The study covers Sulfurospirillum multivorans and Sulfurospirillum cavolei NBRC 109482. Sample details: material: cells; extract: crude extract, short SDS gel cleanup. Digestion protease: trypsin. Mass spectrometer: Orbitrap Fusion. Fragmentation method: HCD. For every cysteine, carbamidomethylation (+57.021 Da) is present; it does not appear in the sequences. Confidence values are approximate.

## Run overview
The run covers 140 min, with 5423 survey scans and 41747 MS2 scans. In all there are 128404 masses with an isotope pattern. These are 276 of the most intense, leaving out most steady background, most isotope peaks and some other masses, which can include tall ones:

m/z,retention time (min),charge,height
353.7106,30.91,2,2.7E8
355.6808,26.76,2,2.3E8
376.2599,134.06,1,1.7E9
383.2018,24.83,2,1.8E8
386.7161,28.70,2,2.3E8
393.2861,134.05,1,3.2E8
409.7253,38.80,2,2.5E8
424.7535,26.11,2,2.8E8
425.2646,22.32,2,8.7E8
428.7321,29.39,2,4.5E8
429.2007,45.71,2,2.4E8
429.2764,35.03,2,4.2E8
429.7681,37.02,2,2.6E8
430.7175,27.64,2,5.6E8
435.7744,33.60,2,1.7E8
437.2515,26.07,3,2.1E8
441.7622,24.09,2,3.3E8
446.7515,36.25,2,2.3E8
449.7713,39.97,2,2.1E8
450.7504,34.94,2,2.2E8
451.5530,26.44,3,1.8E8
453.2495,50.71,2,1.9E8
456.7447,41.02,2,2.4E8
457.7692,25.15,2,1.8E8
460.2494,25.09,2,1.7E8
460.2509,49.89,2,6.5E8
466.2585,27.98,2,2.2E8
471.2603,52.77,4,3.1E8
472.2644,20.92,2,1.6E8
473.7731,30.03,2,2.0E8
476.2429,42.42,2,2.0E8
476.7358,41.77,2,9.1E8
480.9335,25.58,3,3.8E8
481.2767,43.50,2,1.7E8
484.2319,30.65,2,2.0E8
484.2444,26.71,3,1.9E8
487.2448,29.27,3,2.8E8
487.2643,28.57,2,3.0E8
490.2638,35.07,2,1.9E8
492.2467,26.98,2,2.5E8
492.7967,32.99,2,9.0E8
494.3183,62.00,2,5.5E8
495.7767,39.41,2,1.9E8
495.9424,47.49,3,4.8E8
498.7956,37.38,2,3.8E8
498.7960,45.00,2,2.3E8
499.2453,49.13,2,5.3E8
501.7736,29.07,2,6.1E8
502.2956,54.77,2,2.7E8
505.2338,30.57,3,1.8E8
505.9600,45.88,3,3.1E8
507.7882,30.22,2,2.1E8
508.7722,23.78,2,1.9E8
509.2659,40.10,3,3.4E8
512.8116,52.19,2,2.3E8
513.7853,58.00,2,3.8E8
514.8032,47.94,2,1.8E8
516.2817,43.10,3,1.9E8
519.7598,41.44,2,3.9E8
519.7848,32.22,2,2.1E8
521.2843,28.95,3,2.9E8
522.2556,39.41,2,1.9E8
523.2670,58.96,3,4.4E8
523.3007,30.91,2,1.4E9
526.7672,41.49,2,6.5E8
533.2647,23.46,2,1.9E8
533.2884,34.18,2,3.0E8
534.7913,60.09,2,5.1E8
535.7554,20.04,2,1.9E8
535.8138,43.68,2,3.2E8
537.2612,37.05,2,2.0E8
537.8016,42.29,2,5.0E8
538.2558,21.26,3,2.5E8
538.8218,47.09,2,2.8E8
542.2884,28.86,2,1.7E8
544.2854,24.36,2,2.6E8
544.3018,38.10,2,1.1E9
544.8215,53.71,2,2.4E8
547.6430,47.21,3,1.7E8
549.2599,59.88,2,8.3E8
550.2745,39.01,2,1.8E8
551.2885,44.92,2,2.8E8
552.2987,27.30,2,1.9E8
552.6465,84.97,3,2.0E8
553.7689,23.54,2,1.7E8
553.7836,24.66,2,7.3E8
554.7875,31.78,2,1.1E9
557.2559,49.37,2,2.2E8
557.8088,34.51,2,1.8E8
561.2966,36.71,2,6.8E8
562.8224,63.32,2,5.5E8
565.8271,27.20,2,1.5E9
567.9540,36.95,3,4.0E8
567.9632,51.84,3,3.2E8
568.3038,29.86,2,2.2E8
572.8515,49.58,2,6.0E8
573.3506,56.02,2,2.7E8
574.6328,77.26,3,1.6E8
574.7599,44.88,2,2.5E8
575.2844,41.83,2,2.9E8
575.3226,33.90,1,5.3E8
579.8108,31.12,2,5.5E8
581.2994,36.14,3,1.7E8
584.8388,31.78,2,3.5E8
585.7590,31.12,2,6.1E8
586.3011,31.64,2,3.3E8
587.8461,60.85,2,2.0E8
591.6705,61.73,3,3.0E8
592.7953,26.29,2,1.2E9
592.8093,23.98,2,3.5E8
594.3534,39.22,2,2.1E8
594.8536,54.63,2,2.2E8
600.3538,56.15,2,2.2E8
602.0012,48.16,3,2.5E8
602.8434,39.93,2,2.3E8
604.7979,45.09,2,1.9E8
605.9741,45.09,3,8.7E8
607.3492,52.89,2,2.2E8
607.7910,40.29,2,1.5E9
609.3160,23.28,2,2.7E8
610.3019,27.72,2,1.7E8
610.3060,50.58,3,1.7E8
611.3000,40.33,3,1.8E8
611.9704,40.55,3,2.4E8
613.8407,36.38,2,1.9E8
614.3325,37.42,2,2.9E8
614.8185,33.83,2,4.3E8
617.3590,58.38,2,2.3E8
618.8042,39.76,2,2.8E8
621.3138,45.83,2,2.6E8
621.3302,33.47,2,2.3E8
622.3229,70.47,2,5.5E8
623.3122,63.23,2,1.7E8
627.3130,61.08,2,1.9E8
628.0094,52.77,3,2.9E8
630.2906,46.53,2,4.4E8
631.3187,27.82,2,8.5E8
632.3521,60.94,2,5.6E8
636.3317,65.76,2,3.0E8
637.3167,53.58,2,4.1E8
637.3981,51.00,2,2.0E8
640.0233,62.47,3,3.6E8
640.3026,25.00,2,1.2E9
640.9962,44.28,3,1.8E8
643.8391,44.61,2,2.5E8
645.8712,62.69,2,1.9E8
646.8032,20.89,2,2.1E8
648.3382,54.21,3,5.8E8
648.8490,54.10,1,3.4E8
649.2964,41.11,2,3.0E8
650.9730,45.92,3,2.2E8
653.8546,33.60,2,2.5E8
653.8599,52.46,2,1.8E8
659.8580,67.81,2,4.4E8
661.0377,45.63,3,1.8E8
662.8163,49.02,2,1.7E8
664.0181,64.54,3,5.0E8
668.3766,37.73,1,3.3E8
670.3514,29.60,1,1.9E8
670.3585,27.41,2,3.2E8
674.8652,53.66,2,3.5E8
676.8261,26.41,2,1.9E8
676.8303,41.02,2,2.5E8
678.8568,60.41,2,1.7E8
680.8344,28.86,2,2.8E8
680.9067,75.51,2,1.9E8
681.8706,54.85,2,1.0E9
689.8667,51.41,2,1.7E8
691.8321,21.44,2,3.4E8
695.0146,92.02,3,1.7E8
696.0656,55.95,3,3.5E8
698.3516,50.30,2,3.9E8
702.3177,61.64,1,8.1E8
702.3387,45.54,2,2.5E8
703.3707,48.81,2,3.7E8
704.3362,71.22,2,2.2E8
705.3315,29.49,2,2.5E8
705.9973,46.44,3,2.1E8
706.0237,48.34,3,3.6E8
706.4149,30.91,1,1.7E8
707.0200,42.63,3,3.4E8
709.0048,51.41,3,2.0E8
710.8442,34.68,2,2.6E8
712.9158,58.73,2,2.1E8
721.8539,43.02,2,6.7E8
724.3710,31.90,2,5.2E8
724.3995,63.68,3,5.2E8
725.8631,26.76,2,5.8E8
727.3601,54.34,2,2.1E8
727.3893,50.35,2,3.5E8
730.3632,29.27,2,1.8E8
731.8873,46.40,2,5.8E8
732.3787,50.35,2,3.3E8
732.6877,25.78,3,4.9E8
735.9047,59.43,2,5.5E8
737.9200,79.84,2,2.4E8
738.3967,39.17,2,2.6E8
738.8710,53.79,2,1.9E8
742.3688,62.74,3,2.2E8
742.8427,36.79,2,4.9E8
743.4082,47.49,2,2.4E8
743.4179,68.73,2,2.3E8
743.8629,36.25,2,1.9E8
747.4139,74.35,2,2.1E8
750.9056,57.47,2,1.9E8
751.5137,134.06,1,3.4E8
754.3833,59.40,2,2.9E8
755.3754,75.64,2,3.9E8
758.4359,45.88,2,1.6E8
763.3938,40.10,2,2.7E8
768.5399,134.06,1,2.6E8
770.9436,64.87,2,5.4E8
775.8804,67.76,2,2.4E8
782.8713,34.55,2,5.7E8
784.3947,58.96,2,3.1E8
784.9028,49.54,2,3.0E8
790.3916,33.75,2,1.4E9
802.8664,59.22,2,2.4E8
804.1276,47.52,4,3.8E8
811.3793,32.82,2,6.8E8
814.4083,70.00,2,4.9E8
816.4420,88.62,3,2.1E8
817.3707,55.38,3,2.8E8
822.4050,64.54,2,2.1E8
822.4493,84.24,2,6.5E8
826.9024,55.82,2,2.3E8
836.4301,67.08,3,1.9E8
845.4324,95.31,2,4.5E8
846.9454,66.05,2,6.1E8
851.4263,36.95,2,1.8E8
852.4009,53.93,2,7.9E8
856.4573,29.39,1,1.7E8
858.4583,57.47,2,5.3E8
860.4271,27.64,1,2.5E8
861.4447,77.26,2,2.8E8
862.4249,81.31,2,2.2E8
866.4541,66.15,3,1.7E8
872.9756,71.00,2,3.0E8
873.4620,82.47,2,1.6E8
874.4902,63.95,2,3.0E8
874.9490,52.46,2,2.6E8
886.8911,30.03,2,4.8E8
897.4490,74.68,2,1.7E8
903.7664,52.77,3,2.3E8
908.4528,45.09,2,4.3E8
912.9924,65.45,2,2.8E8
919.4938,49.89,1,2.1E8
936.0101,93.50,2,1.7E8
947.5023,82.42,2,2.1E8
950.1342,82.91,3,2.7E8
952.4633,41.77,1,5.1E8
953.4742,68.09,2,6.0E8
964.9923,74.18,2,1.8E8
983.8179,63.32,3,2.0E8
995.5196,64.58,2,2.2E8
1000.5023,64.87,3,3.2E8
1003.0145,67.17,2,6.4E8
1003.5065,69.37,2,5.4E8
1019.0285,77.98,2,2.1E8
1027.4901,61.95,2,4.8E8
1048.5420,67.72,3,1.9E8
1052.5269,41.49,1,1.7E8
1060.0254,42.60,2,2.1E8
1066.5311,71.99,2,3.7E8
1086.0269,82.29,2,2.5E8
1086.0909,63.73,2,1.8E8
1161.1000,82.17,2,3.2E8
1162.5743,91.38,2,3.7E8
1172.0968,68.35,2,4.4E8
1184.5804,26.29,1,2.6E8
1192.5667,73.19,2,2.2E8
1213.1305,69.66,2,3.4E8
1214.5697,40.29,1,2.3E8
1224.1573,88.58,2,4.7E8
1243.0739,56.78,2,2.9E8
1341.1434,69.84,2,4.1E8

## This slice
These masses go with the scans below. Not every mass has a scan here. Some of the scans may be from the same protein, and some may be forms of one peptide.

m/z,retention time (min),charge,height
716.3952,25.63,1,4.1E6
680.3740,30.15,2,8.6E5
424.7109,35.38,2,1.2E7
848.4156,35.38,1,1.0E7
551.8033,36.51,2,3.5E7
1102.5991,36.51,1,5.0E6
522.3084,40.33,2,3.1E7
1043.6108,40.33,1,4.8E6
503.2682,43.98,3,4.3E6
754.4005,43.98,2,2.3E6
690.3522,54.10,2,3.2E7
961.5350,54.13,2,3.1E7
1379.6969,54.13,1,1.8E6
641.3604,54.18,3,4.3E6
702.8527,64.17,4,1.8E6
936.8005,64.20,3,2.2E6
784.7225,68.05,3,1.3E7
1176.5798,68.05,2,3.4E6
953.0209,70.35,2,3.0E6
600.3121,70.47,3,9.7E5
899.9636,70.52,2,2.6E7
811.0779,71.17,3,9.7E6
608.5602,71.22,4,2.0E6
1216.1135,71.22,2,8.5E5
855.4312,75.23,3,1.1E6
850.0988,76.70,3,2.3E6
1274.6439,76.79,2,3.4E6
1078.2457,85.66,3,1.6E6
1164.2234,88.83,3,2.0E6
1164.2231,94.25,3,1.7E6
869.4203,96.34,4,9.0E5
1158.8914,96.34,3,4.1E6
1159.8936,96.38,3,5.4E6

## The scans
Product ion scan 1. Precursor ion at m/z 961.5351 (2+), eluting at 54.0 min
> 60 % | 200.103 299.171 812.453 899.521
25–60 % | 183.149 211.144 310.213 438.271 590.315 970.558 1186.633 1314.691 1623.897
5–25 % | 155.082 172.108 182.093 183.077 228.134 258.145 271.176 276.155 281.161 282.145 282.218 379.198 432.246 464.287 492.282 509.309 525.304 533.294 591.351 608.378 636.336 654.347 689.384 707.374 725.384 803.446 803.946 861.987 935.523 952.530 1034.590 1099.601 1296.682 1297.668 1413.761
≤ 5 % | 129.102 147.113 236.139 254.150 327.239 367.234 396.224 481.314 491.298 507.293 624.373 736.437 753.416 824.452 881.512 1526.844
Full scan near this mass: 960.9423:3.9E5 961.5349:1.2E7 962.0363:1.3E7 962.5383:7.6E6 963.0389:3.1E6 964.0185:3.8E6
Interpreted peaks:
y1+ +K	147.11
y2+ +E	276.16
y4+ +GV	432.25
y5+ +T	533.29
y6+ +G	590.32
y7+ +V	689.38
y9+ +PI	899.52
y10+ +A	970.56
y11+ +E	1099.60
y12+ +S	1186.63
y13+ +Q	1314.69
y14+ +V	1413.76
y15+ +L	1526.84
y16+ +P	1623.90
y16++	812.45
y17++ +V	861.99
b2+ +QA	200.10
b3+ +V	299.17
b4+ +P	396.22
b5+ +L	509.31
b6+ +V	608.38
b7+ +Q	736.44
y1-H2O+	129.10
y2-H2O+	258.15
y9-H2O+	881.51
y13-H2O+	1296.68
y13-NH3+	1297.67
y16-H2O++	803.45
y16-NH3++	803.95
b2-H2O+	182.09
b2-NH3+	183.08
b3-H2O+	281.16
b3-NH3+	282.15
b4-NH3+	379.20
b5-H2O+	491.30
b5-NH3+	492.28
b6-NH3+	591.35
a2+	172.11
a3+	271.18
a5+	481.31
precursor-H2O++	952.53
internal PL-CO	183.15
internal PL	211.14
internal VQ	228.13
internal VPL	310.21
internal PIVG	367.23
internal PLVQ	438.27
internal PLVQS	525.30
internal PLVQSE	654.35
Proposed peptides:
1. QAVPLVQSEAPIVGTGVEK 0.99

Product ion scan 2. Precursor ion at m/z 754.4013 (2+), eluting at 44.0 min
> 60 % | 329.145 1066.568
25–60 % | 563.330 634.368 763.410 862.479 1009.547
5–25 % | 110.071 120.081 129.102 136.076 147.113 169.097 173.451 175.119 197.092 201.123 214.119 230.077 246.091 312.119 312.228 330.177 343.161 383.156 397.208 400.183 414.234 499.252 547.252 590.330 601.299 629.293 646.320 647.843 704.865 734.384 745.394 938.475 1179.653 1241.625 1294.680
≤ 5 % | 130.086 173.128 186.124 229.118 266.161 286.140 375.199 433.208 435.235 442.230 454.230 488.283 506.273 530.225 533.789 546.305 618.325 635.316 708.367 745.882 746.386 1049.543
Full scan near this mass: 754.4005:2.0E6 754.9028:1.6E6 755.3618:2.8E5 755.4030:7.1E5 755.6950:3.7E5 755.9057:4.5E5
Interpreted peaks:
y1+ +K	147.11
y4+ +PYR	563.33
y5+ +A	634.37
y6+ +E	763.41
y7+ +V	862.48
y8+ +F	1009.55
y9+ +G	1066.57
y9++	533.79
y10+ +L	1179.65
y10++	590.33
y11+ +D	1294.68
y11++	647.84
y12++ +N	704.87
b2+ +VN	214.12
b3+ +D	329.15
b4+ +L	442.23
b5+ +G	499.25
b6+ +F	646.32
b7+ +V	745.39
y1-H2O+	129.10
y1-NH3+	130.09
y4-NH3+	546.31
y6-NH3+	746.39
y9-NH3+	1049.54
b2-NH3+	197.09
b3-NH3+	312.12
b6-NH3+	629.29
a2+	186.12
a4+	414.23
a6+	618.33
precursor-NH3++	745.88
internal AP	169.10
internal DL-CO	201.12
internal DL	229.12
internal ND	230.08
internal DLG	286.14
internal NDL	343.16
internal VEAP	397.21
internal NDLG	400.18
internal DLGF	433.21
imm F	120.08
imm Y	136.08
Proposed peptides:
1. VNDLGFVEAPYRK 0.99

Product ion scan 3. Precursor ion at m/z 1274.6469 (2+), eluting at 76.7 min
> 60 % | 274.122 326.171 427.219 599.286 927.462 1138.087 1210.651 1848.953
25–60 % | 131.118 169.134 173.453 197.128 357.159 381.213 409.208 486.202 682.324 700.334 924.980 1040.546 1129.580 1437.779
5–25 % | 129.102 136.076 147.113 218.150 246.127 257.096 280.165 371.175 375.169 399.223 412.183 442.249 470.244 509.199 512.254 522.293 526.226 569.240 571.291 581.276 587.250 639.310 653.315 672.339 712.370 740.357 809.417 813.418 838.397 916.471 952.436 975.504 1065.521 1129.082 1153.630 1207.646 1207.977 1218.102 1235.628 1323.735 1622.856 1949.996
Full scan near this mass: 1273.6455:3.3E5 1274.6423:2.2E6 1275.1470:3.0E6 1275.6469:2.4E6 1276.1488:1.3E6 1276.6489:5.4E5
Interpreted peaks:
y1+ +K	147.11
y2+ +A	218.15
y3+ +Y	381.21
y4+ +M	512.25
y6+ +LS	712.37
y7+ +T	813.42
y8+ +N	927.46
y9+ +I	1040.55
y10+ +L	1153.63
y11+ +G	1210.65
y12+ +I	1323.74
y13+ +N	1437.78
y15+ +GQ	1622.86
y17+ +PE	1848.95
y17++	924.98
y18++ +T	975.50
y21++ +PVE	1138.09
y22++ +C	1218.10
b2+ +IC	274.12
b3+ +P	371.18
b4+ +V	470.24
b5+ +E	599.29
b6+ +T	700.33
b18+	1950.00
y1-H2O+	129.10
y17-NH3++	916.47
y21-H2O++	1129.08
y21-NH3++	1129.58
b5-H2O+	581.28
b6-H2O+	682.32
a2+	246.13
a4+	442.25
a5+	571.29
a6+	672.34
internal PV-CO	169.13
internal PV	197.13
internal PVE	326.17
internal CPV	357.16
internal PEGQ	412.18
internal PVET	427.22
internal CPVE	486.20
internal PEGQN	526.23
internal PEGQNI	639.31
internal PVETPE	653.32
imm Y	136.08
Proposed peptides:
1. ICPVETPEGQNIGLINTLSMYAK 0.99

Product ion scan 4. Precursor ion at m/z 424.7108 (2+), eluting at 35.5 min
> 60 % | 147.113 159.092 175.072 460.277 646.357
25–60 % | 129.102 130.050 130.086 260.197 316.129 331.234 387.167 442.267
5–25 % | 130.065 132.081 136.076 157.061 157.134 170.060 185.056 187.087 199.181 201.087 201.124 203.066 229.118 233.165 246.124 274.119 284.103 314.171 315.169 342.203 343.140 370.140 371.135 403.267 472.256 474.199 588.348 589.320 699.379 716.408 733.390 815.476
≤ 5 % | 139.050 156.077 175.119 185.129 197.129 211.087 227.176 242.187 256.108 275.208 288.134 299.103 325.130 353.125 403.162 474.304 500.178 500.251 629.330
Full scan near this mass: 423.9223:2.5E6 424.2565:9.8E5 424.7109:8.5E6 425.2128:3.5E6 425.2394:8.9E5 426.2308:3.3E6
Interpreted peaks:
y1+ +K	147.11
y2+ +I	260.20
y3+ +A	331.23
y4+ +E	460.28
y5+ +W	646.36
y6+ +S	733.39
b2+ +DS	203.07
y1-H2O+	129.10
y1-NH3+	130.09
y2-H2O+	242.19
y4-H2O+	442.27
y5-NH3+	629.33
y5-NH3++	315.17
b2-H2O+	185.06
b3-H2O+	371.14
b4-H2O+	500.18
a2+	175.07
internal AI-CO	157.13
internal AI	185.13
internal EA	201.09
internal SW-CO	246.12
internal SW-H2O	256.11
internal SW	274.12
internal WE-CO	288.13
internal EAI	314.17
internal WE	316.13
internal WEA	387.17
internal SWE	403.16
internal SWEA	474.20
internal WEAI	500.25
imm W	159.09
Proposed peptides:
1. DSWEAIK 0.99

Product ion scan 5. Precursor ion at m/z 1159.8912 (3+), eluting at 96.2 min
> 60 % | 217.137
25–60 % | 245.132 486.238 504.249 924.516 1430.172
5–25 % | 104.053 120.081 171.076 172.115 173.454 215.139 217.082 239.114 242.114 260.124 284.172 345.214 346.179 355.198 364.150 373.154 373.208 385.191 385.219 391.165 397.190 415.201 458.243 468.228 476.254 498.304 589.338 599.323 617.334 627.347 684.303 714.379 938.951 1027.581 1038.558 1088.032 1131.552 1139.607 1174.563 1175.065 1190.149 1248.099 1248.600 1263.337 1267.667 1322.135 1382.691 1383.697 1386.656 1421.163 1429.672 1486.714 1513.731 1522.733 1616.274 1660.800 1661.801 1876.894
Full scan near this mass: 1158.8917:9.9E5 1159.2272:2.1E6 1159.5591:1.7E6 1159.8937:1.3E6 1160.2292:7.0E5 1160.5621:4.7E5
Interpreted peaks:
y2+ +HK	284.17
y3+ +T	385.22
y4+ +I	498.30
y5+ +E	627.35
y6+ +S	714.38
y8+ +PL	924.52
y9+ +N	1038.56
y10+ +T	1139.61
y11+ +Q	1267.67
y12+ +D	1382.69
y13+ +M	1513.73
y14+ +F	1660.80
y16+ +SQ[+0.9840]	1876.89
y16++	938.95
y19++ +GQL	1088.03
y20++ +S	1131.55
y21++ +S	1175.07
y22++ +F	1248.60
y23++ +F	1322.14
y24++ +E	1386.66
y25++ +S	1430.17
y29++	1616.27
b2+ +MI	245.13
b3+ +T	346.18
b5+ +SA	504.25
b6+ +I	617.33
y25-H2O++	1421.16
b4-H2O+	415.20
b5-H2O+	486.24
b6-H2O+	599.32
a2+	217.14
a5+	476.25
a6+	589.34
internal IT	215.14
internal SE	217.08
internal TH	239.11
internal TSA-H2O	242.11
internal TSA	260.12
internal SEF	364.15
internal ITSA	373.21
imm M	104.05
imm F	120.08
y12+ isotope	1383.70
y14+ isotope	1661.80
Proposed peptides:
1. MITSAISEFFSSGQLSQ[+0.9840]FMDQTNPLSEITHK via the M+2 peak 0.70
2. MITSAISEFFSSGQ[+0.9840]LSQFMDQTNPLSEITHK via the M+2 peak 0.15

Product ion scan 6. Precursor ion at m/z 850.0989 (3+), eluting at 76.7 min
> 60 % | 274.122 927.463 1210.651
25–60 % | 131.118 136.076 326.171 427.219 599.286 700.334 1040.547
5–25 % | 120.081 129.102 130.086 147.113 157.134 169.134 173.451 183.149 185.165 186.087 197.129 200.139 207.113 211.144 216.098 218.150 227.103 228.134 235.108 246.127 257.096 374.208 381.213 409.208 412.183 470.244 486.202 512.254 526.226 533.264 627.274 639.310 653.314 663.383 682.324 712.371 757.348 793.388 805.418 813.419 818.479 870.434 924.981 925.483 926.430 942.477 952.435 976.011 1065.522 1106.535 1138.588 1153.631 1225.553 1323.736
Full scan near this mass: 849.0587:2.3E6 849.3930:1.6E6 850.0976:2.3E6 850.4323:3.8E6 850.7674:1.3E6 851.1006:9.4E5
Same neutral mass as scan 3, in a different charge state and at about the same time. Shared peaks include scan 3's y6+, y7+, y8+, y9+, y10+, y11+, y12+ and y17++.
Interpreted peaks:
y1+ +K	147.11
y2+ +A	218.15
y3+ +Y	381.21
y4+ +M	512.25
y6+ +LS	712.37
y7+ +T	813.42
y8+ +N	927.46
y9+ +I	1040.55
y10+ +L	1153.63
y11+ +G	1210.65
y12+ +I	1323.74
y17++	924.98
b2+ +IC	274.12
b4+ +PV	470.24
b5+ +E	599.29
b6+ +T	700.33
b8+ +PE	926.43
b11+ +GQN	1225.55
y1-H2O+	129.10
y1-NH3+	130.09
y2-H2O+	200.14
b6-H2O+	682.32
a2+	246.13
internal PV-CO	169.13
internal GQ	186.09
internal PV	197.13
internal YA-CO	207.11
internal NT	216.10
internal PE	227.10
internal NI	228.13
internal YA	235.11
internal PVE	326.17
internal PEGQ	412.18
internal PVET	427.22
internal CPVE	486.20
internal PEGQN	526.23
internal PEGQNI	639.31
internal PVETPE	653.31
imm Y	136.08
y17++ isotope	925.48
Proposed peptides:
1. ICPVETPEGQNIGLINTLSMYAK 0.99

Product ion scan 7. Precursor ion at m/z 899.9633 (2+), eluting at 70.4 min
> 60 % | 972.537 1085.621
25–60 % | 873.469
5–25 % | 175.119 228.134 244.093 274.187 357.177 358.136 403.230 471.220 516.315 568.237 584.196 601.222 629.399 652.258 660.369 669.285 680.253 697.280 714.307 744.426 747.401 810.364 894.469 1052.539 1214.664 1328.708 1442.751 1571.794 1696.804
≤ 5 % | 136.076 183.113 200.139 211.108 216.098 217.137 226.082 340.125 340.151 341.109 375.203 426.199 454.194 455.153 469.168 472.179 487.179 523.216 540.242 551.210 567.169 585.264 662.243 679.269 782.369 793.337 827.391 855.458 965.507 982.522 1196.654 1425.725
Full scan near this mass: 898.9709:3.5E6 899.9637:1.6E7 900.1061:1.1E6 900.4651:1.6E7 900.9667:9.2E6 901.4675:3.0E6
Interpreted peaks:
y1+ +R	175.12
y2+ +V	274.19
y3+ +E	403.23
y4+ +I	516.32
y5+ +L	629.40
y6+ +D	744.43
y7+ +E	873.47
y8+ +V	972.54
y9+ +I	1085.62
y10+ +E	1214.66
y11+ +N	1328.71
y12+ +N	1442.75
y13+ +E	1571.79
b2+ +IN	228.13
b3+ +E	357.18
b4+ +N	471.22
b5+ +N	585.26
b6+ +E	714.31
b7+ +I	827.39
y7-H2O+	855.46
y10-H2O+	1196.65
y12-NH3+	1425.73
b2-NH3+	211.11
b3-NH3+	340.15
b4-NH3+	454.19
b5-NH3+	568.24
b6-NH3+	697.28
b7-NH3+	810.36
a2+	200.14
internal NE-CO	216.10
internal NE-H2O	226.08
internal NE	244.09
internal NEN-H2O	340.13
internal NEN	358.14
internal NENN	472.18
internal ENNE	487.18
Proposed peptides:
1. INENNEIVEDLIEVR 0.99

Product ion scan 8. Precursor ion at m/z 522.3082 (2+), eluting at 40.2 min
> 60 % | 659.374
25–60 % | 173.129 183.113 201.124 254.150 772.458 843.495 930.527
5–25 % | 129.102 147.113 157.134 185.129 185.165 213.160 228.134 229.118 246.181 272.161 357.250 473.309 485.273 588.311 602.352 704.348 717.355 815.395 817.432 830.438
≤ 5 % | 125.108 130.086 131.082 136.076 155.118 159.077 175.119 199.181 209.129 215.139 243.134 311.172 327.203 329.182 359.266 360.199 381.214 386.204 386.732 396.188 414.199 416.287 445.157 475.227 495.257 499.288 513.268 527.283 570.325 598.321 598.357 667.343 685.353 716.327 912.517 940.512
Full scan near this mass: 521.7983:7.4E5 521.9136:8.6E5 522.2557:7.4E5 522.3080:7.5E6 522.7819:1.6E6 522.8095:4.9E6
Interpreted peaks:
y1+ +K	147.11
y2+ +V	246.18
y3+ +L	359.27
y4+ +G	416.29
y5+ +G	473.31
y6+ +E	602.35
y7+ +G	659.37
y8+ +L	772.46
y8++	386.73
y9+ +A	843.50
y10+ +S	930.53
b2+ +LS	201.12
b3+ +A	272.16
b8+	685.35
y1-H2O+	129.10
y1-NH3+	130.09
y10-H2O+	912.52
b2-H2O+	183.11
b3-H2O+	254.15
b8-H2O+	667.34
a2+	173.13
internal SA-CO	131.08
internal AL-CO	157.13
internal SA	159.08
internal AL	185.13
internal LV-CO	185.17
internal LV	213.16
internal GGL	228.13
internal GGLV	327.20
internal SALG	329.18
Proposed peptides:
1. LSALGEGGLVK 0.99

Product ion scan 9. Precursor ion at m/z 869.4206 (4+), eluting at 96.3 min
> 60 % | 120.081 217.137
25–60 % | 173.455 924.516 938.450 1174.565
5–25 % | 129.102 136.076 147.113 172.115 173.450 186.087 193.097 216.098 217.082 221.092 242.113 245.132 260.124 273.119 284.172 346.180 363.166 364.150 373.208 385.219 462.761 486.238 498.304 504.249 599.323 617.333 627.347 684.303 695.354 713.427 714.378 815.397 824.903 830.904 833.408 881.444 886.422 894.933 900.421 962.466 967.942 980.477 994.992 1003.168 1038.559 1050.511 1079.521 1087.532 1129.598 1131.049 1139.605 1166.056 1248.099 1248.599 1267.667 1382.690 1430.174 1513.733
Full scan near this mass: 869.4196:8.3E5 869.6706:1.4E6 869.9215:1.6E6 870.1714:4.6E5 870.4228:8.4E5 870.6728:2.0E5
Interpreted peaks:
y1+ +K	147.11
y2+ +H	284.17
y3+ +T	385.22
y4+ +I	498.30
y5+ +E	627.35
y6+ +S	714.38
y8+ +PL	924.52
y8++	462.76
y9+ +N	1038.56
y10+ +T	1139.61
y11+ +Q	1267.67
y12+ +D	1382.69
y13+ +M	1513.73
y14++ +F	830.90
y15++ +Q	894.93
y16++ +S	938.45
y17++ +L	994.99
y19++ +GQ	1087.53
y20++ +S	1131.05
y21++ +S	1174.57
y22++ +F	1248.10
b2+ +MI	245.13
b3+ +T	346.18
b5+ +SA	504.25
b6+ +I	617.33
b8+ +SE	833.41
b9+ +F	980.48
y1-H2O+	129.10
y15-NH3++	886.42
y18-NH3++	1050.51
y21-NH3++	1166.06
b5-H2O+	486.24
b6-H2O+	599.32
b8-H2O+	815.40
b9-H2O+	962.47
a2+	217.14
internal GQ	186.09
internal SQ	216.10
internal SE	217.08
internal TSA-H2O	242.11
internal TSA	260.12
internal SGQ	273.12
internal SQF	363.17
internal SEF	364.15
internal ITSA	373.21
imm F	120.08
y22++ isotope	1248.60
Proposed peptides:
1. MITSAISEFFSSGQLSQFMDQTNPLSEITHK 0.99

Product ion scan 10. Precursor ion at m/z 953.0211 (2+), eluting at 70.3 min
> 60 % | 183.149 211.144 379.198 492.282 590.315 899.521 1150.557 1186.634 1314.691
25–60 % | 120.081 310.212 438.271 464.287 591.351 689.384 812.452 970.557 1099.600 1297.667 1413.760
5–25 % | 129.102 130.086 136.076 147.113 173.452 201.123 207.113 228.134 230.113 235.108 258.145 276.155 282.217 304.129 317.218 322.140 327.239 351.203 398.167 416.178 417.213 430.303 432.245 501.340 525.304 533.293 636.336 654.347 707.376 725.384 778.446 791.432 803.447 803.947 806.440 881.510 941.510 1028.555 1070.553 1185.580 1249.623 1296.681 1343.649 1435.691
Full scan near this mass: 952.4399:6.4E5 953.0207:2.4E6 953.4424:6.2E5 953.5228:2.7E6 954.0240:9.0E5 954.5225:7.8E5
Compared with scan 1, the neutral mass is about 17.03 Da lighter. The peaks in common include that scan's y7+, y9+, y10+, y11+, y12+, y13+, y14+ and y16++. Shifted by that mass: scan 1's b4+ to 379.20, b5+ to 492.28, b6+ to 591.35.
Interpreted peaks:
y1+ +K	147.11
y2+ +E	276.16
y4+ +GV	432.25
y5+ +T	533.29
y6+ +G	590.32
y7+ +V	689.38
y9+ +PI	899.52
y10+ +A	970.56
y11+ +E	1099.60
y12+ +S	1186.63
y13+ +Q	1314.69
y14+ +V	1413.76
y16++ +PL	812.45
b4+	379.20
b5+ +L	492.28
b6+ +V	591.35
b8+ +QS	806.44
y1-H2O+	129.10
y1-NH3+	130.09
y2-H2O+	258.15
y9-H2O+	881.51
y13-H2O+	1296.68
y13-NH3+	1297.67
y16-H2O++	803.45
a4+	351.20
a5+	464.29
internal PL-CO	183.15
internal PL	211.14
internal VQ	228.13
internal VPL	310.21
internal QSEA	416.18
internal PLVQ	438.27
internal PLVQS	525.30
internal PLVQSE	654.35
y16-H2O++ isotope	803.95
Proposed peptides:
1. [-17.0265]-QAVPLVQSEAPIVGTGVEK 0.99
Looks chimeric with: SFSIKVEGNCDEFGTDEYNYALGLK, charge 3, m/z 952.77; its peaks: b2+ 235.11, y3+ 317.22, b3+ 322.14, y4+ 430.30, y5+ 501.34, y7+ 778.45, b7+ 791.43, y8+ 941.51, y9+ 1070.55, y10+ 1185.58, y12+ 1343.65

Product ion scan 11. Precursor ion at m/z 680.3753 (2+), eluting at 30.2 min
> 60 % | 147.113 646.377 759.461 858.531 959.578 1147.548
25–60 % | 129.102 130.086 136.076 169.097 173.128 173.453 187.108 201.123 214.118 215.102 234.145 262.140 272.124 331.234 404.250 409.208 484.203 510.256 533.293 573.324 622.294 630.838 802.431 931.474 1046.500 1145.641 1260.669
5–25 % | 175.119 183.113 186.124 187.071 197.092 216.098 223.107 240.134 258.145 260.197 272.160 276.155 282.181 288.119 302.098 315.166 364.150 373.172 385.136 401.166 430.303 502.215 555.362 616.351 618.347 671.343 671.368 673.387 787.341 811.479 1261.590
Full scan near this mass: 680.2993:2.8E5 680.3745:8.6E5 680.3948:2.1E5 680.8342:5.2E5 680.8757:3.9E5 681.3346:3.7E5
Interpreted peaks:
y1+ +K	147.11
y2+ +E	276.16
y3+ +K	404.25
y4+ +E	533.29
y5+ +I	646.38
y6+ +L	759.46
y7+ +V	858.53
y8+ +T	959.58
y10+ +GE	1145.64
y10++	573.32
y11+ +D	1260.67
y11++	630.84
b2+ +VD	215.10
b3+ +G	272.12
b4+ +E	401.17
b5+ +T	502.22
y1-H2O+	129.10
y1-NH3+	130.09
y2-H2O+	258.15
b2-H2O+	197.09
b5-H2O+	484.20
a2+	187.11
a4+	373.17
precursor-H2O++	671.37
internal TV-CO	173.13
internal TV-H2O	183.11
internal GE	187.07
internal TV	201.12
internal GET	288.12
internal DGE	302.10
Proposed peptides:
1. VDGETVLIEKEK 0.99
Looks chimeric with: VNTDEEQDVAIK, charge 2, m/z 680.83; its peaks: b2+ 214.12, y2+ 260.20, b3+ 315.17, y3+ 331.23, y4+ 430.30, y6+ 673.39, y7+ 802.43, y8+ 931.47, y9+ 1046.50, y10+ 1147.55, y11+ 1261.59

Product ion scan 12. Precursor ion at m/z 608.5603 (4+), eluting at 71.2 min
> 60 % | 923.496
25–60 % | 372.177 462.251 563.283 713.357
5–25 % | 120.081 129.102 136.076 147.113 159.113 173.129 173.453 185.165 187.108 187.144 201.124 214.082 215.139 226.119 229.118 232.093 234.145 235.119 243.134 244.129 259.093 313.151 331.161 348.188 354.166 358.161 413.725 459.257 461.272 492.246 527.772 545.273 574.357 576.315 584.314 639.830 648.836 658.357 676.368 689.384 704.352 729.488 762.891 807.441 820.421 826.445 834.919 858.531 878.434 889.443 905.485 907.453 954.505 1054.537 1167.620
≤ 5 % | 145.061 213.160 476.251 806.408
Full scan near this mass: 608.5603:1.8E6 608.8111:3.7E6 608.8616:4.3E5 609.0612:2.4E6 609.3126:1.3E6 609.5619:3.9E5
Interpreted peaks:
y1+ +K	147.11
y2+ +S	234.15
y3+ +N	348.19
y4+ +I	461.27
y5+ +L	574.36
y6+ +D	689.38
y7+ +H	826.45
y7++	413.73
y8+ +P	923.50
y8++	462.25
y9+ +M	1054.54
y9++	527.77
y10+ +L	1167.62
y10++	584.31
y11++ +E	648.84
y12++ +E	713.36
y13++ +V	762.89
y14++ +S	806.41
y15++ +G	834.92
y16++ +S	878.43
b2+ +DK	244.13
b4+ +FT	492.25
b5+ +A	563.28
b6+ +L	676.37
b8+ +SG	820.42
b9+ +S	907.45
y1-H2O+	129.10
y3-NH3+	331.16
y8-H2O+	905.49
y11-H2O++	639.83
y12-H2O++	704.35
b2-H2O+	226.12
b5-H2O+	545.27
b6-H2O+	658.36
b9-H2O+	889.44
internal SG	145.06
internal SV-CO	159.11
internal LS-CO	173.13
internal SV	187.11
internal LS	201.12
internal SGS-H2O	214.08
internal EL-CO	215.14
internal VE	229.12
internal SGS	232.09
internal PH	235.12
internal EL	243.13
internal EE	259.09
internal EEL-H2O	354.17
internal VEE	358.16
internal EEL	372.18
internal PHDLI	576.32
imm F	120.08
Proposed peptides:
1. DKFTALSGSVEELMPHDLINSK 0.99

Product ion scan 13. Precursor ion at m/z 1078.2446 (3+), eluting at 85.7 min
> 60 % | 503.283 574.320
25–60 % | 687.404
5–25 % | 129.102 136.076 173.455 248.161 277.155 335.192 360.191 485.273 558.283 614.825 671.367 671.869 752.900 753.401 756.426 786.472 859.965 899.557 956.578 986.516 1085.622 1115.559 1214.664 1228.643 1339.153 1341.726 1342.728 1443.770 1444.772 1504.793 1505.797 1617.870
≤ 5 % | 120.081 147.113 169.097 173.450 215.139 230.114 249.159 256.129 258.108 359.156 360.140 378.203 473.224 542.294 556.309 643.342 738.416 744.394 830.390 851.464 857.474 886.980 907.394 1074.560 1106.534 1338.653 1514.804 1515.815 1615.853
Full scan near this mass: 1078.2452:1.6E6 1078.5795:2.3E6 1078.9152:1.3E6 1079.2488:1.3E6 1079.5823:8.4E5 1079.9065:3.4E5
Interpreted peaks:
y1+ +K	147.11
y2+ +T	248.16
y3+ +S	335.19
y5+ +PA	503.28
y6+ +A	574.32
y7+ +I	687.40
y8+ +V	786.47
y9+ +L	899.56
y10+ +G	956.58
y11+ +E	1085.62
y12+ +E	1214.66
y13+ +Q	1342.73
y13++	671.87
y14+ +T	1443.77
y15+ +A	1514.80
y16+ +T	1615.85
b5+	542.29
b6+ +T	643.34
b7+ +I	756.43
b8+ +T	857.47
b9+ +E	986.52
b10+ +E	1115.56
b10++	558.28
b11+ +I	1228.64
b11++	614.83
b12+ +I	1341.73
b12++	671.37
b13+ +Y	1504.79
b13++	752.90
b14+ +I	1617.87
b15++ +T	859.97
b19++	1074.56
y1-H2O+	129.10
y5-H2O+	485.27
y6-H2O+	556.31
b7-H2O+	738.42
internal AP	169.10
internal TI	215.14
internal TQ	230.11
internal IY-CO	249.16
internal PAS	256.13
internal QE	258.11
internal IY	277.16
internal TQE	359.16
internal TEE	360.14
internal YIT-H2O	360.19
internal YIT	378.20
internal ITEE	473.22
imm Y	136.08
b13++ isotope	753.40
y14+ isotope	1444.77
b13+ isotope	1505.80
y15+ isotope	1515.82
Proposed peptides:
1. KVENATITEEIIYITATQEEGLVIAPASTK 0.99

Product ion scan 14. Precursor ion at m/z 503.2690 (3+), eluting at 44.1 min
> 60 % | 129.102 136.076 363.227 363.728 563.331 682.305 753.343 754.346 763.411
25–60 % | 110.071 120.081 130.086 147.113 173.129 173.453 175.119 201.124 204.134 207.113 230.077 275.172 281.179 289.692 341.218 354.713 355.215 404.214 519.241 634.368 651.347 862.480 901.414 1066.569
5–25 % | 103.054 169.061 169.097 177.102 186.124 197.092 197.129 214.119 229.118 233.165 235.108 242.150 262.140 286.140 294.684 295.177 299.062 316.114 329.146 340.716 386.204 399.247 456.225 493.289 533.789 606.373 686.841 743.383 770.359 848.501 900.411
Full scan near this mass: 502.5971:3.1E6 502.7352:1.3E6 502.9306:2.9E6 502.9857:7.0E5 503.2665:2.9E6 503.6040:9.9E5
Same neutral mass as scan 2, in a different charge state and at about the same time. Recurring here: scan 2's b3+, y1+, y4+, y5+, y6+, y7+, y9+ and y9++.
Interpreted peaks:
y1+ +K	147.11
y4+ +PYR	563.33
y5+ +A	634.37
y6+ +E	763.41
y7+ +V	862.48
y9+ +GF	1066.57
y9++	533.79
b2+ +VN	214.12
b3+ +D	329.15
y1-H2O+	129.10
y1-NH3+	130.09
b2-NH3+	197.09
a2+	186.12
internal DLG	286.14
imm F	120.08
imm Y	136.08
Proposed peptides:
1. VNDLGFVEAPYRK 0.99

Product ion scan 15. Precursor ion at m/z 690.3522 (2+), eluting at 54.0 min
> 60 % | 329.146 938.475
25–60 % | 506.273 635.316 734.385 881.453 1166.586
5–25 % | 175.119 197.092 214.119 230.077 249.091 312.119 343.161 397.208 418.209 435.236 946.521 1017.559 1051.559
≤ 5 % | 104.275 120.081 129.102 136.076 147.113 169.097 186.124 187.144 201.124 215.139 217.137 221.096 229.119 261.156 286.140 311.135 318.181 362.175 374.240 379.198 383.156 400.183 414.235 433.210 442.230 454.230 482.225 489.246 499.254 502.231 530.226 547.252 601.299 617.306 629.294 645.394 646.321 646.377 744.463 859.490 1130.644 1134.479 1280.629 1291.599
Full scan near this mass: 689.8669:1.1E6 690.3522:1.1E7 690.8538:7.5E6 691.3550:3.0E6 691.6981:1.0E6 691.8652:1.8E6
Against scan 14, this peptide measures about 128.10 Da lighter. Recurring here: scan 14's b2+ and b3+. Shifted by that mass: that scan's y4+ to 435.24 (y3+ here), y5+ to 506.27 (y4+ here), y6+ to 635.32 (y5+ here), y7+ to 734.39 (y6+ here), y9+ to 938.48 (y8+ here).
Interpreted peaks:
y1+ +R	175.12
y3+ +PY	435.24
y4+ +A	506.27
y5+ +E	635.32
y6+ +V	734.39
y7+ +F	881.45
y8+ +G	938.48
y9+ +L	1051.56
y10+ +D	1166.59
y11+ +N	1280.63
b2+ +VN	214.12
b3+ +D	329.15
b4+ +L	442.23
b5+ +G	499.25
b6+ +F	646.32
y3-NH3+	418.21
y4-NH3+	489.25
y5-H2O+	617.31
b2-NH3+	197.09
b3-H2O+	311.14
b3-NH3+	312.12
b5-NH3+	482.23
b6-NH3+	629.29
a2+	186.12
a4+	414.24
internal AP	169.10
internal DL-CO	201.12
internal DL	229.12
internal ND	230.08
internal DLG	286.14
internal LGF	318.18
internal NDL	343.16
internal VEAP	397.21
internal NDLG	400.18
internal DLGF	433.21
imm F	120.08
imm Y	136.08
Proposed peptides:
1. VNDLGFVEAPYR 0.99

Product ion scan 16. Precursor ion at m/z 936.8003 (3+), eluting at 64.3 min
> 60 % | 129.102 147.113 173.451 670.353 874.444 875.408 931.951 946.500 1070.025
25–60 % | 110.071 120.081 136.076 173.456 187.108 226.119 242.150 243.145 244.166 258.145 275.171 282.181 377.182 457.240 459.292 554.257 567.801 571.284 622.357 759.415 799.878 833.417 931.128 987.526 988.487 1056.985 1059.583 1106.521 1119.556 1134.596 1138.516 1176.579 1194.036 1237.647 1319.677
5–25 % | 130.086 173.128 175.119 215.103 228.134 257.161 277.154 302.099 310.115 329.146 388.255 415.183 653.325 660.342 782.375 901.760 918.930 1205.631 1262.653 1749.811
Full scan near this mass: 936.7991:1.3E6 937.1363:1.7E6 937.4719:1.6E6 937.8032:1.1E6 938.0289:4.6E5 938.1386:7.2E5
Interpreted peaks:
y1+ +K	147.11
y2+ +Q	275.17
y3+ +L	388.26
y4+ +A	459.29
y5+ +Y	622.36
y6+ +H	759.42
y7+ +D	874.44
y8+ +I	987.53
y9+ +F	1134.60
y9++	567.80
y10+ +A	1205.63
y11+ +G	1262.65
y12+ +G	1319.68
y12++	660.34
y14++ +DE	782.38
y16+ +GE	1749.81
y16++	875.41
y17++ +L	931.95
y18++ +I	988.49
y19++ +Y	1070.03
y20++ +V	1119.56
y21++ +N	1176.58
b2+ +VD	215.10
b3+ +N	329.15
b4+ +K	457.24
b5+ +N	571.28
b6+ +V	670.35
b7+ +Y	833.42
b8+ +I	946.50
b9+ +L	1059.58
y1-H2O+	129.10
y1-NH3+	130.09
y2-H2O+	257.16
y2-NH3+	258.15
b5-NH3+	554.26
b6-NH3+	653.33
a2+	187.11
precursor-NH3+++	931.13
internal LQ	242.15
internal NK	243.15
internal YI	277.15
internal GED	302.10
internal NVY	377.18
internal LGED	415.18
imm H	110.07
imm F	120.08
imm Y	136.08
Proposed peptides:
1. VDNKNVYILGEDEGGAFIDHYALQK 0.99

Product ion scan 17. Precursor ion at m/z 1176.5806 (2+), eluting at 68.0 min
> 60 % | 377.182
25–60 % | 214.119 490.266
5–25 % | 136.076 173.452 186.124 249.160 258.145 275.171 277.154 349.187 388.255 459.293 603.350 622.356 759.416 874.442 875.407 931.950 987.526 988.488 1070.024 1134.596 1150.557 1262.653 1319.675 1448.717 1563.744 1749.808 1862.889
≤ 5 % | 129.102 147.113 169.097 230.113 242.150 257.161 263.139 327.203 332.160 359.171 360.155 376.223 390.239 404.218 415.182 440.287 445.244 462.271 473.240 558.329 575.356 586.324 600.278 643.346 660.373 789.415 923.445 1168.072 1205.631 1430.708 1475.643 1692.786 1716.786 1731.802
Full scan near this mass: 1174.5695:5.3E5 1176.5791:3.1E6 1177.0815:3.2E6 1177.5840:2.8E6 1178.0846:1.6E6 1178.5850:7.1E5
Against scan 16, the neutral mass is about 456.23 Da lighter. The peaks in common include scan 16's y10+, y11+, y12+, y16+, y16++, y17++, y18++ and y19++. Moved by the same mass: scan 16's b6+ to 214.12 (b2+ here), b7+ to 377.18 (b3+ here), b8+ to 490.27 (b4+ here), b9+ to 603.35 (b5+ here).
Interpreted peaks:
y1+ +K	147.11
y2+ +Q	275.17
y3+ +L	388.26
y4+ +A	459.29
y5+ +Y	622.36
y6+ +H	759.42
y7+ +D	874.44
y8+ +I	987.53
y9+ +F	1134.60
y10+ +A	1205.63
y11+ +G	1262.65
y12+ +G	1319.68
y13+ +E	1448.72
y14+ +D	1563.74
y15+ +E	1692.79
y16+ +G	1749.81
y16++	875.41
y17+ +L	1862.89
y17++	931.95
y18++ +I	988.49
y19++ +Y	1070.02
b2+ +NV	214.12
b3+ +Y	377.18
b4+ +I	490.27
b5+ +L	603.35
b6+ +G	660.37
b7+ +E	789.42
y1-H2O+	129.10
y2-H2O+	257.16
y2-NH3+	258.15
y13-H2O+	1430.71
y16-H2O+	1731.80
y17-NH3++	923.45
b3-H2O+	359.17
b3-NH3+	360.16
b4-NH3+	473.24
b5-NH3+	586.32
b6-NH3+	643.35
a2+	186.12
a3+	349.19
a4+	462.27
a5+	575.36
precursor-NH3++	1168.07
internal LQ	242.15
internal YI-CO	249.16
internal VY	263.14
internal YI	277.15
internal VYI	376.22
internal YIL	390.24
internal LGED	415.18
imm Y	136.08
Proposed peptides:
1. NVYILGEDEGGAFIDHYALQK 0.99

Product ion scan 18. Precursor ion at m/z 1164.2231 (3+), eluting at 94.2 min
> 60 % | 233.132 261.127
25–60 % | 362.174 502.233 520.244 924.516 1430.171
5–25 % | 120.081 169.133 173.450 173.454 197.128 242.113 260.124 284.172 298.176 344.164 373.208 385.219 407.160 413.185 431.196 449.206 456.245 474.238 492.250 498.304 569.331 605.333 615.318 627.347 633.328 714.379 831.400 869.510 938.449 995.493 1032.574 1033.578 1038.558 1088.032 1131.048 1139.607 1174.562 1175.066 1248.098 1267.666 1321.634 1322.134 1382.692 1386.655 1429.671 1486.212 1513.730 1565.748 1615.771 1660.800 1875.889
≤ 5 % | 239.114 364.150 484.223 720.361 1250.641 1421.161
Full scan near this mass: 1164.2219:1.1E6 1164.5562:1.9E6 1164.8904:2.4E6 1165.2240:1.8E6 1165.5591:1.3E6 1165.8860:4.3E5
Compared with scan 9, this peptide measures about 15.99 Da heavier. Recurring here: scan 9's y10+, y11+, y12+, y13+, y16++, y20++, y21++ and y22++. Moved by the same mass: scan 9's b2+ to 261.13, b3+ to 362.17, b5+ to 520.24, b6+ to 633.33.
Interpreted peaks:
y2+ +HK	284.17
y3+ +T	385.22
y4+ +I	498.30
y5+ +E	627.35
y6+ +S	714.38
y8+ +PL	924.52
y9+ +N	1038.56
y10+ +T	1139.61
y11+ +Q	1267.67
y12+ +D	1382.69
y13+ +M	1513.73
y14+ +F	1660.80
y16+ +SQ	1875.89
y16++	938.45
y20++	1131.05
y21++ +S	1174.56
y22++ +F	1248.10
y23++ +F	1321.63
y25++ +SE	1429.67
y26++ +I	1486.21
b2+ +M[+15.9949]I	261.13
b3+ +T	362.17
b4+ +S	449.21
b5+ +A	520.24
b6+ +I	633.33
b7+ +S	720.36
b15+	1615.77
y11-NH3+	1250.64
y25-NH3++	1421.16
b2-CH4SO+	197.13
b3-CH4SO+	298.18
b3-H2O+	344.16
b4-H2O+	431.20
b5-CH4SO+	456.25
b5-H2O+	502.23
b6-CH4SO+	569.33
b6-H2O+	615.32
b8-H2O+	831.40
a2+	233.13
a5+	492.25
a6+	605.33
internal TH	239.11
internal TSA-H2O	242.11
internal TSA	260.12
internal SEF	364.15
internal ITSA	373.21
imm F	120.08
y21++ isotope	1175.07
y23++ isotope	1322.13
y25++ isotope	1430.17
Proposed peptides:
1. M[+15.9949]ITSAISEFFSSGQLSQFMDQTNPLSEITHK 0.99

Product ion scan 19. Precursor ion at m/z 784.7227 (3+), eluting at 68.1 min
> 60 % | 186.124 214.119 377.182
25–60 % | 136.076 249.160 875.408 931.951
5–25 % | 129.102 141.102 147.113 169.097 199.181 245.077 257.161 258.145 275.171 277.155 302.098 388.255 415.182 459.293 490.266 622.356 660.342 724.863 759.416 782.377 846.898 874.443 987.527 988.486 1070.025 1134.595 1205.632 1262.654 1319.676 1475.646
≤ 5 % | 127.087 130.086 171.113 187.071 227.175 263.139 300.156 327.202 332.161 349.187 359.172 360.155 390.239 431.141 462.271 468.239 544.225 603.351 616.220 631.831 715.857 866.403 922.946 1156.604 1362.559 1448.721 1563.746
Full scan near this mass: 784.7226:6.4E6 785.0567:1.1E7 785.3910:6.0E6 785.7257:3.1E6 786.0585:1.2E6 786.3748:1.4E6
Same neutral mass as scan 17, in a different charge state and at about the same time. The peaks in common include that scan's y11+, y12+, y13+, y14+, y16++, y17++, y18++ and y19++.
Interpreted peaks:
y1+ +K	147.11
y2+ +Q	275.17
y3+ +L	388.26
y4+ +A	459.29
y5+ +Y	622.36
y6+ +H	759.42
y7+ +D	874.44
y8+ +I	987.53
y9+ +F	1134.60
y10+ +A	1205.63
y11+ +G	1262.65
y11++	631.83
y12+ +G	1319.68
y12++	660.34
y13+ +E	1448.72
y13++	724.86
y14+ +D	1563.75
y14++	782.38
y15++ +E	846.90
y16++ +G	875.41
y17++ +L	931.95
y18++ +I	988.49
y19++ +Y	1070.03
b2+ +NV	214.12
b3+ +Y	377.18
b4+ +I	490.27
b5+ +L	603.35
y1-H2O+	129.10
y1-NH3+	130.09
y2-H2O+	257.16
y2-NH3+	258.15
y13-H2O++	715.86
y16-H2O++	866.40
y17-H2O++	922.95
b3-H2O+	359.17
b3-NH3+	360.16
a2+	186.12
a3+	349.19
a4+	462.27
internal LG	171.11
internal GE	187.07
internal IL-CO	199.18
internal IL	227.18
internal ED	245.08
internal YI-CO	249.16
internal VY	263.14
internal YI	277.16
internal LGE	300.16
internal GED	302.10
internal YIL	390.24
internal LGED	415.18
internal GEDE	431.14
imm Y	136.08
Proposed peptides:
1. NVYILGEDEGGAFIDHYALQK 0.99

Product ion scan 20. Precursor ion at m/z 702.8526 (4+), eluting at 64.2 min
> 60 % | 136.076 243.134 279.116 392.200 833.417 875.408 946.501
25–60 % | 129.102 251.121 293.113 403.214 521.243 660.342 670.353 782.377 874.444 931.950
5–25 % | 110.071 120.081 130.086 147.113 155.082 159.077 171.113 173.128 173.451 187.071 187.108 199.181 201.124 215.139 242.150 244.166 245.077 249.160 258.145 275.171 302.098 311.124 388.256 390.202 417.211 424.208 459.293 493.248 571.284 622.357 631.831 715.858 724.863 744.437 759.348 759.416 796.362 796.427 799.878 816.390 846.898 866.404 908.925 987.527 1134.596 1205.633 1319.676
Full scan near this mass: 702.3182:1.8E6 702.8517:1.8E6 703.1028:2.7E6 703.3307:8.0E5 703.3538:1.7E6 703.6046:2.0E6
Same neutral mass as scan 16, at another charge and at about the same time. The peaks in common include that scan's y8+, y9+, y10+, y12+, y12++, y14++, y16++ and y17++.
Interpreted peaks:
y1+ +K	147.11
y2+ +Q	275.17
y3+ +L	388.26
y4+ +A	459.29
y5+ +Y	622.36
y6+ +H	759.42
y7+ +D	874.44
y8+ +I	987.53
y9+ +F	1134.60
y10+ +A	1205.63
y11++ +G	631.83
y12+ +G	1319.68
y12++	660.34
y13++ +E	724.86
y14++ +D	782.38
y15++ +E	846.90
y16++ +G	875.41
y17++ +L	931.95
b5+	571.28
b6+ +V	670.35
b7+ +Y	833.42
b7++	417.21
b8+ +I	946.50
y1-H2O+	129.10
y1-NH3+	130.09
y2-NH3+	258.15
y13-H2O++	715.86
y16-H2O++	866.40
b7-NH3+	816.39
a2+	187.11
internal GE-CO	159.08
internal LG	171.11
internal GE	187.07
internal LQ	242.15
internal ED	245.08
internal GED	302.10
imm H	110.07
imm F	120.08
imm Y	136.08
Proposed peptides:
1. VDNKNVYILGEDEGGAFIDHYALQK 0.99

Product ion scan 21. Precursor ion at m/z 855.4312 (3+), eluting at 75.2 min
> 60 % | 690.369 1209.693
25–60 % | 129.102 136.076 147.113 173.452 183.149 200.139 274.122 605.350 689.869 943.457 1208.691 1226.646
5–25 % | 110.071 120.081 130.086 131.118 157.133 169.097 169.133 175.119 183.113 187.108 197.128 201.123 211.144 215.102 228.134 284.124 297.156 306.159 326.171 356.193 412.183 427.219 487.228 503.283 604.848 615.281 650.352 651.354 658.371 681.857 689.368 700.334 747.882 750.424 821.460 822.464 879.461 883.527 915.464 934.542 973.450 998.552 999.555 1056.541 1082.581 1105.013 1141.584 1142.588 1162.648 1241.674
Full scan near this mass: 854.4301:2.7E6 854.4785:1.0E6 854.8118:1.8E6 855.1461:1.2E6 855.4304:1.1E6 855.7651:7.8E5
Relative to scan 3, the neutral mass is about 15.99 Da heavier. The peaks in common include scan 3's b2+, b6+ and y1+. Shifted by that mass: that scan's y8+ to 943.46, y9+ to 1056.54, y11+ to 1226.65.
Interpreted peaks:
y1+ +K	147.11
y5+	615.28
y8+ +NTL	943.46
y9+ +I	1056.54
y11+ +GL	1226.65
b2+ +IC	274.12
b6+	700.33
y1-H2O+	129.10
y1-NH3+	130.09
y2-H2O+	200.14
y2-NH3+	201.12
y8-CH4SO+	879.46
y11-CH4SO+	1162.65
imm Y	136.08
Proposed peptides:
1. ICPVETPEGQNIGLINTLSM[+15.9949]YAK 0.90

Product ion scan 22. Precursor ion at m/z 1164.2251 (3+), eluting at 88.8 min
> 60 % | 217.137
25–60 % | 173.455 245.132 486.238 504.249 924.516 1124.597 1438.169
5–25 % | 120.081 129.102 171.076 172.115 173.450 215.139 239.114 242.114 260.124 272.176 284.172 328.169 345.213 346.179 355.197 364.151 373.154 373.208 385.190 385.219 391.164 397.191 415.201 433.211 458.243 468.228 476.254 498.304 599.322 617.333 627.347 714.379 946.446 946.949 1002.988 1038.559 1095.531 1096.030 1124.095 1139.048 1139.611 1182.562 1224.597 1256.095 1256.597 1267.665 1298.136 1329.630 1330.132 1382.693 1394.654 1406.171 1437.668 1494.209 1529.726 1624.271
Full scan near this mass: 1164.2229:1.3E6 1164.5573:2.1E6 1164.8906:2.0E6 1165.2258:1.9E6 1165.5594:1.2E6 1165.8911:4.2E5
The same precursor as scan 18, but 5 min earlier. A modification may sit on another residue here, which would move the fragments between the two sites. The peaks in common include scan 18's y4+, y5+, y6+, y8+, y9+, y10+, y11+ and y12+.
Interpreted peaks:
y2+ +HK	284.17
y3+ +T	385.22
y4+ +I	498.30
y5+ +E	627.35
y6+ +S	714.38
y8+ +PL	924.52
y9+ +N	1038.56
y10+ +T	1139.61
y11+ +Q	1267.67
y12+ +D	1382.69
y13+ +M[+15.9949]	1529.73
y16++ +SQF	946.45
y17++ +L	1002.99
y19++ +GQ	1095.53
y20++ +S	1139.05
y21++ +S	1182.56
y22++ +F	1256.10
y23++ +F	1329.63
y25++ +SE	1437.67
y26++ +I	1494.21
b2+ +MI	245.13
b3+ +T	346.18
b4+ +S	433.21
b5+ +A	504.25
b6+ +I	617.33
y1-H2O+	129.10
b3-H2O+	328.17
b4-H2O+	415.20
b5-H2O+	486.24
b6-H2O+	599.32
a2+	217.14
a5+	476.25
internal IT	215.14
internal TH	239.11
internal TSA-H2O	242.11
internal TSA	260.12
internal SEF	364.15
internal ITSA	373.21
imm F	120.08
y16++ isotope	946.95
y19++ isotope	1096.03
y22++ isotope	1256.60
y23++ isotope	1330.13
y25++ isotope	1438.17
Proposed peptides:
1. MITSAISEFFSSGQLSQFM[+15.9949]DQTNPLSEITHK 0.99

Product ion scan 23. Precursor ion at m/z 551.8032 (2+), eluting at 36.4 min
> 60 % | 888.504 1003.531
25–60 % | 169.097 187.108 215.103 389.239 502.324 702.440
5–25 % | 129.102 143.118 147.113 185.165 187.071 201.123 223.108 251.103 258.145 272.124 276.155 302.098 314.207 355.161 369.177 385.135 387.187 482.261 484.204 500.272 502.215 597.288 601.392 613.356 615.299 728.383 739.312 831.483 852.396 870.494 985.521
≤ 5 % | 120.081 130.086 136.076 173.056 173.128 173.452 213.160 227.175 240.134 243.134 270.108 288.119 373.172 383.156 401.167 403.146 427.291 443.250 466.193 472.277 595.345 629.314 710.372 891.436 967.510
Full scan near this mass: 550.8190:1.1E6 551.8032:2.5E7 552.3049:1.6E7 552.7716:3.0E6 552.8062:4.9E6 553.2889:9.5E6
Compared with scan 11, the neutral mass is about 257.14 Da lighter. Shared peaks include scan 11's b2+, b3+, b4+, b5+, y1+ and y2+. Shifted by that mass: scan 11's y5+ to 389.24 (y3+ here), y6+ to 502.32 (y4+ here), y7+ to 601.39 (y5+ here), y8+ to 702.44 (y6+ here), y10+ to 888.50 (y8+ here).
Interpreted peaks:
y1+ +K	147.11
y2+ +E	276.16
y3+ +I	389.24
y4+ +L	502.32
y5+ +V	601.39
y6+ +T	702.44
y7+ +E	831.48
y8+ +G	888.50
y9+ +D	1003.53
b2+ +VD	215.10
b3+ +G	272.12
b4+ +E	401.17
b5+ +T	502.22
y1-H2O+	129.10
y1-NH3+	130.09
y2-H2O+	258.15
y8-H2O+	870.49
y9-H2O+	985.52
b4-H2O+	383.16
b5-H2O+	484.20
a2+	187.11
a4+	373.17
internal DG	173.06
internal TV-CO	173.13
internal VL-CO	185.17
internal GE	187.07
internal TV	201.12
internal VL	213.16
internal LI	227.18
internal IE	243.13
internal GET-H2O	270.11
internal GET	288.12
internal DGE	302.10
internal TVL	314.21
internal GETV	387.19
internal DGET	403.15
internal TVLI	427.29
internal ETVL	443.25
Proposed peptides:
1. VDGETVLIEK 0.99

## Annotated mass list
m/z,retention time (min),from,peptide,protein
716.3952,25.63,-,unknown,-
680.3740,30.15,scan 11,VDGETVLIEKEK,rpoB
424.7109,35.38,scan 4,DSWEAIK,rpoB
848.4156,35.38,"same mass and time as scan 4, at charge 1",DSWEAIK,rpoB
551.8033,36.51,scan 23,VDGETVLIEK,rpoB
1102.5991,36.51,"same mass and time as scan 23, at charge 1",VDGETVLIEK,rpoB
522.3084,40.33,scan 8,LSALGEGGLVK,rpoB
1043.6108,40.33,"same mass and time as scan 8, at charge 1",LSALGEGGLVK,rpoB
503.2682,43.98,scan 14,VNDLGFVEAPYRK,rpoB
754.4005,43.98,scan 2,VNDLGFVEAPYRK,rpoB
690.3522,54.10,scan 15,VNDLGFVEAPYR,rpoB
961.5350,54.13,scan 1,QAVPLVQSEAPIVGTGVEK,rpoB
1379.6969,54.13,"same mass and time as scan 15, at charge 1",VNDLGFVEAPYR,rpoB
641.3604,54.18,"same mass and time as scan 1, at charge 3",QAVPLVQSEAPIVGTGVEK,rpoB
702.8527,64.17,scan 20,VDNKNVYILGEDEGGAFIDHYALQK,rpoB
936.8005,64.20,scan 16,VDNKNVYILGEDEGGAFIDHYALQK,rpoB
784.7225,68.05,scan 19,NVYILGEDEGGAFIDHYALQK,rpoB
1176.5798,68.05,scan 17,NVYILGEDEGGAFIDHYALQK,rpoB
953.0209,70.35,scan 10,[-17.0265]-QAVPLVQSEAPIVGTGVEK,rpoB
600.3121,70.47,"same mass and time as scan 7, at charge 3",INENNEIVEDLIEVR,rpoB
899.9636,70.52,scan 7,INENNEIVEDLIEVR,rpoB
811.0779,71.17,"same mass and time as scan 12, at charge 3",DKFTALSGSVEELMPHDLINSK,rpoB
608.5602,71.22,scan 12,DKFTALSGSVEELMPHDLINSK,rpoB
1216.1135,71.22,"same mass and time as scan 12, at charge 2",DKFTALSGSVEELMPHDLINSK,rpoB
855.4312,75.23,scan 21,ICPVETPEGQNIGLINTLSM[+15.9949]YAK,rpoB
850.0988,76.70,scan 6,ICPVETPEGQNIGLINTLSMYAK,rpoB
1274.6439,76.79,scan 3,ICPVETPEGQNIGLINTLSMYAK,rpoB
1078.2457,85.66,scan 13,KVENATITEEIIYITATQEEGLVIAPASTK,rpoB
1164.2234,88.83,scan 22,MITSAISEFFSSGQLSQFM[+15.9949]DQTNPLSEITHK,rpoB
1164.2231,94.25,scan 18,M[+15.9949]ITSAISEFFSSGQLSQFMDQTNPLSEITHK,rpoB
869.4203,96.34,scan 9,MITSAISEFFSSGQLSQFMDQTNPLSEITHK,rpoB
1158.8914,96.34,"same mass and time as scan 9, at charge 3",MITSAISEFFSSGQLSQFMDQTNPLSEITHK,rpoB
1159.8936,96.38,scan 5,MITSAISEFFSSGQLSQ[+0.9840]FMDQTNPLSEITHK via the M+2 peak (uncertain),rpoB

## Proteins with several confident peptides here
- Scans 1, 2, 3, 4, 5, 6, 7, 8, 9, 10, 11, 12, 13, 14, 15, 16, 17, 18, 19, 20, 21, 22 and 23: 14 peptides of DNA-directed RNA polymerase subunit beta (rpoB, A0AA86AJL6). These scans cover residues 492-544, 547-557, 575-666, 705-723, 728-734 and 744-768 of its 1385 residues.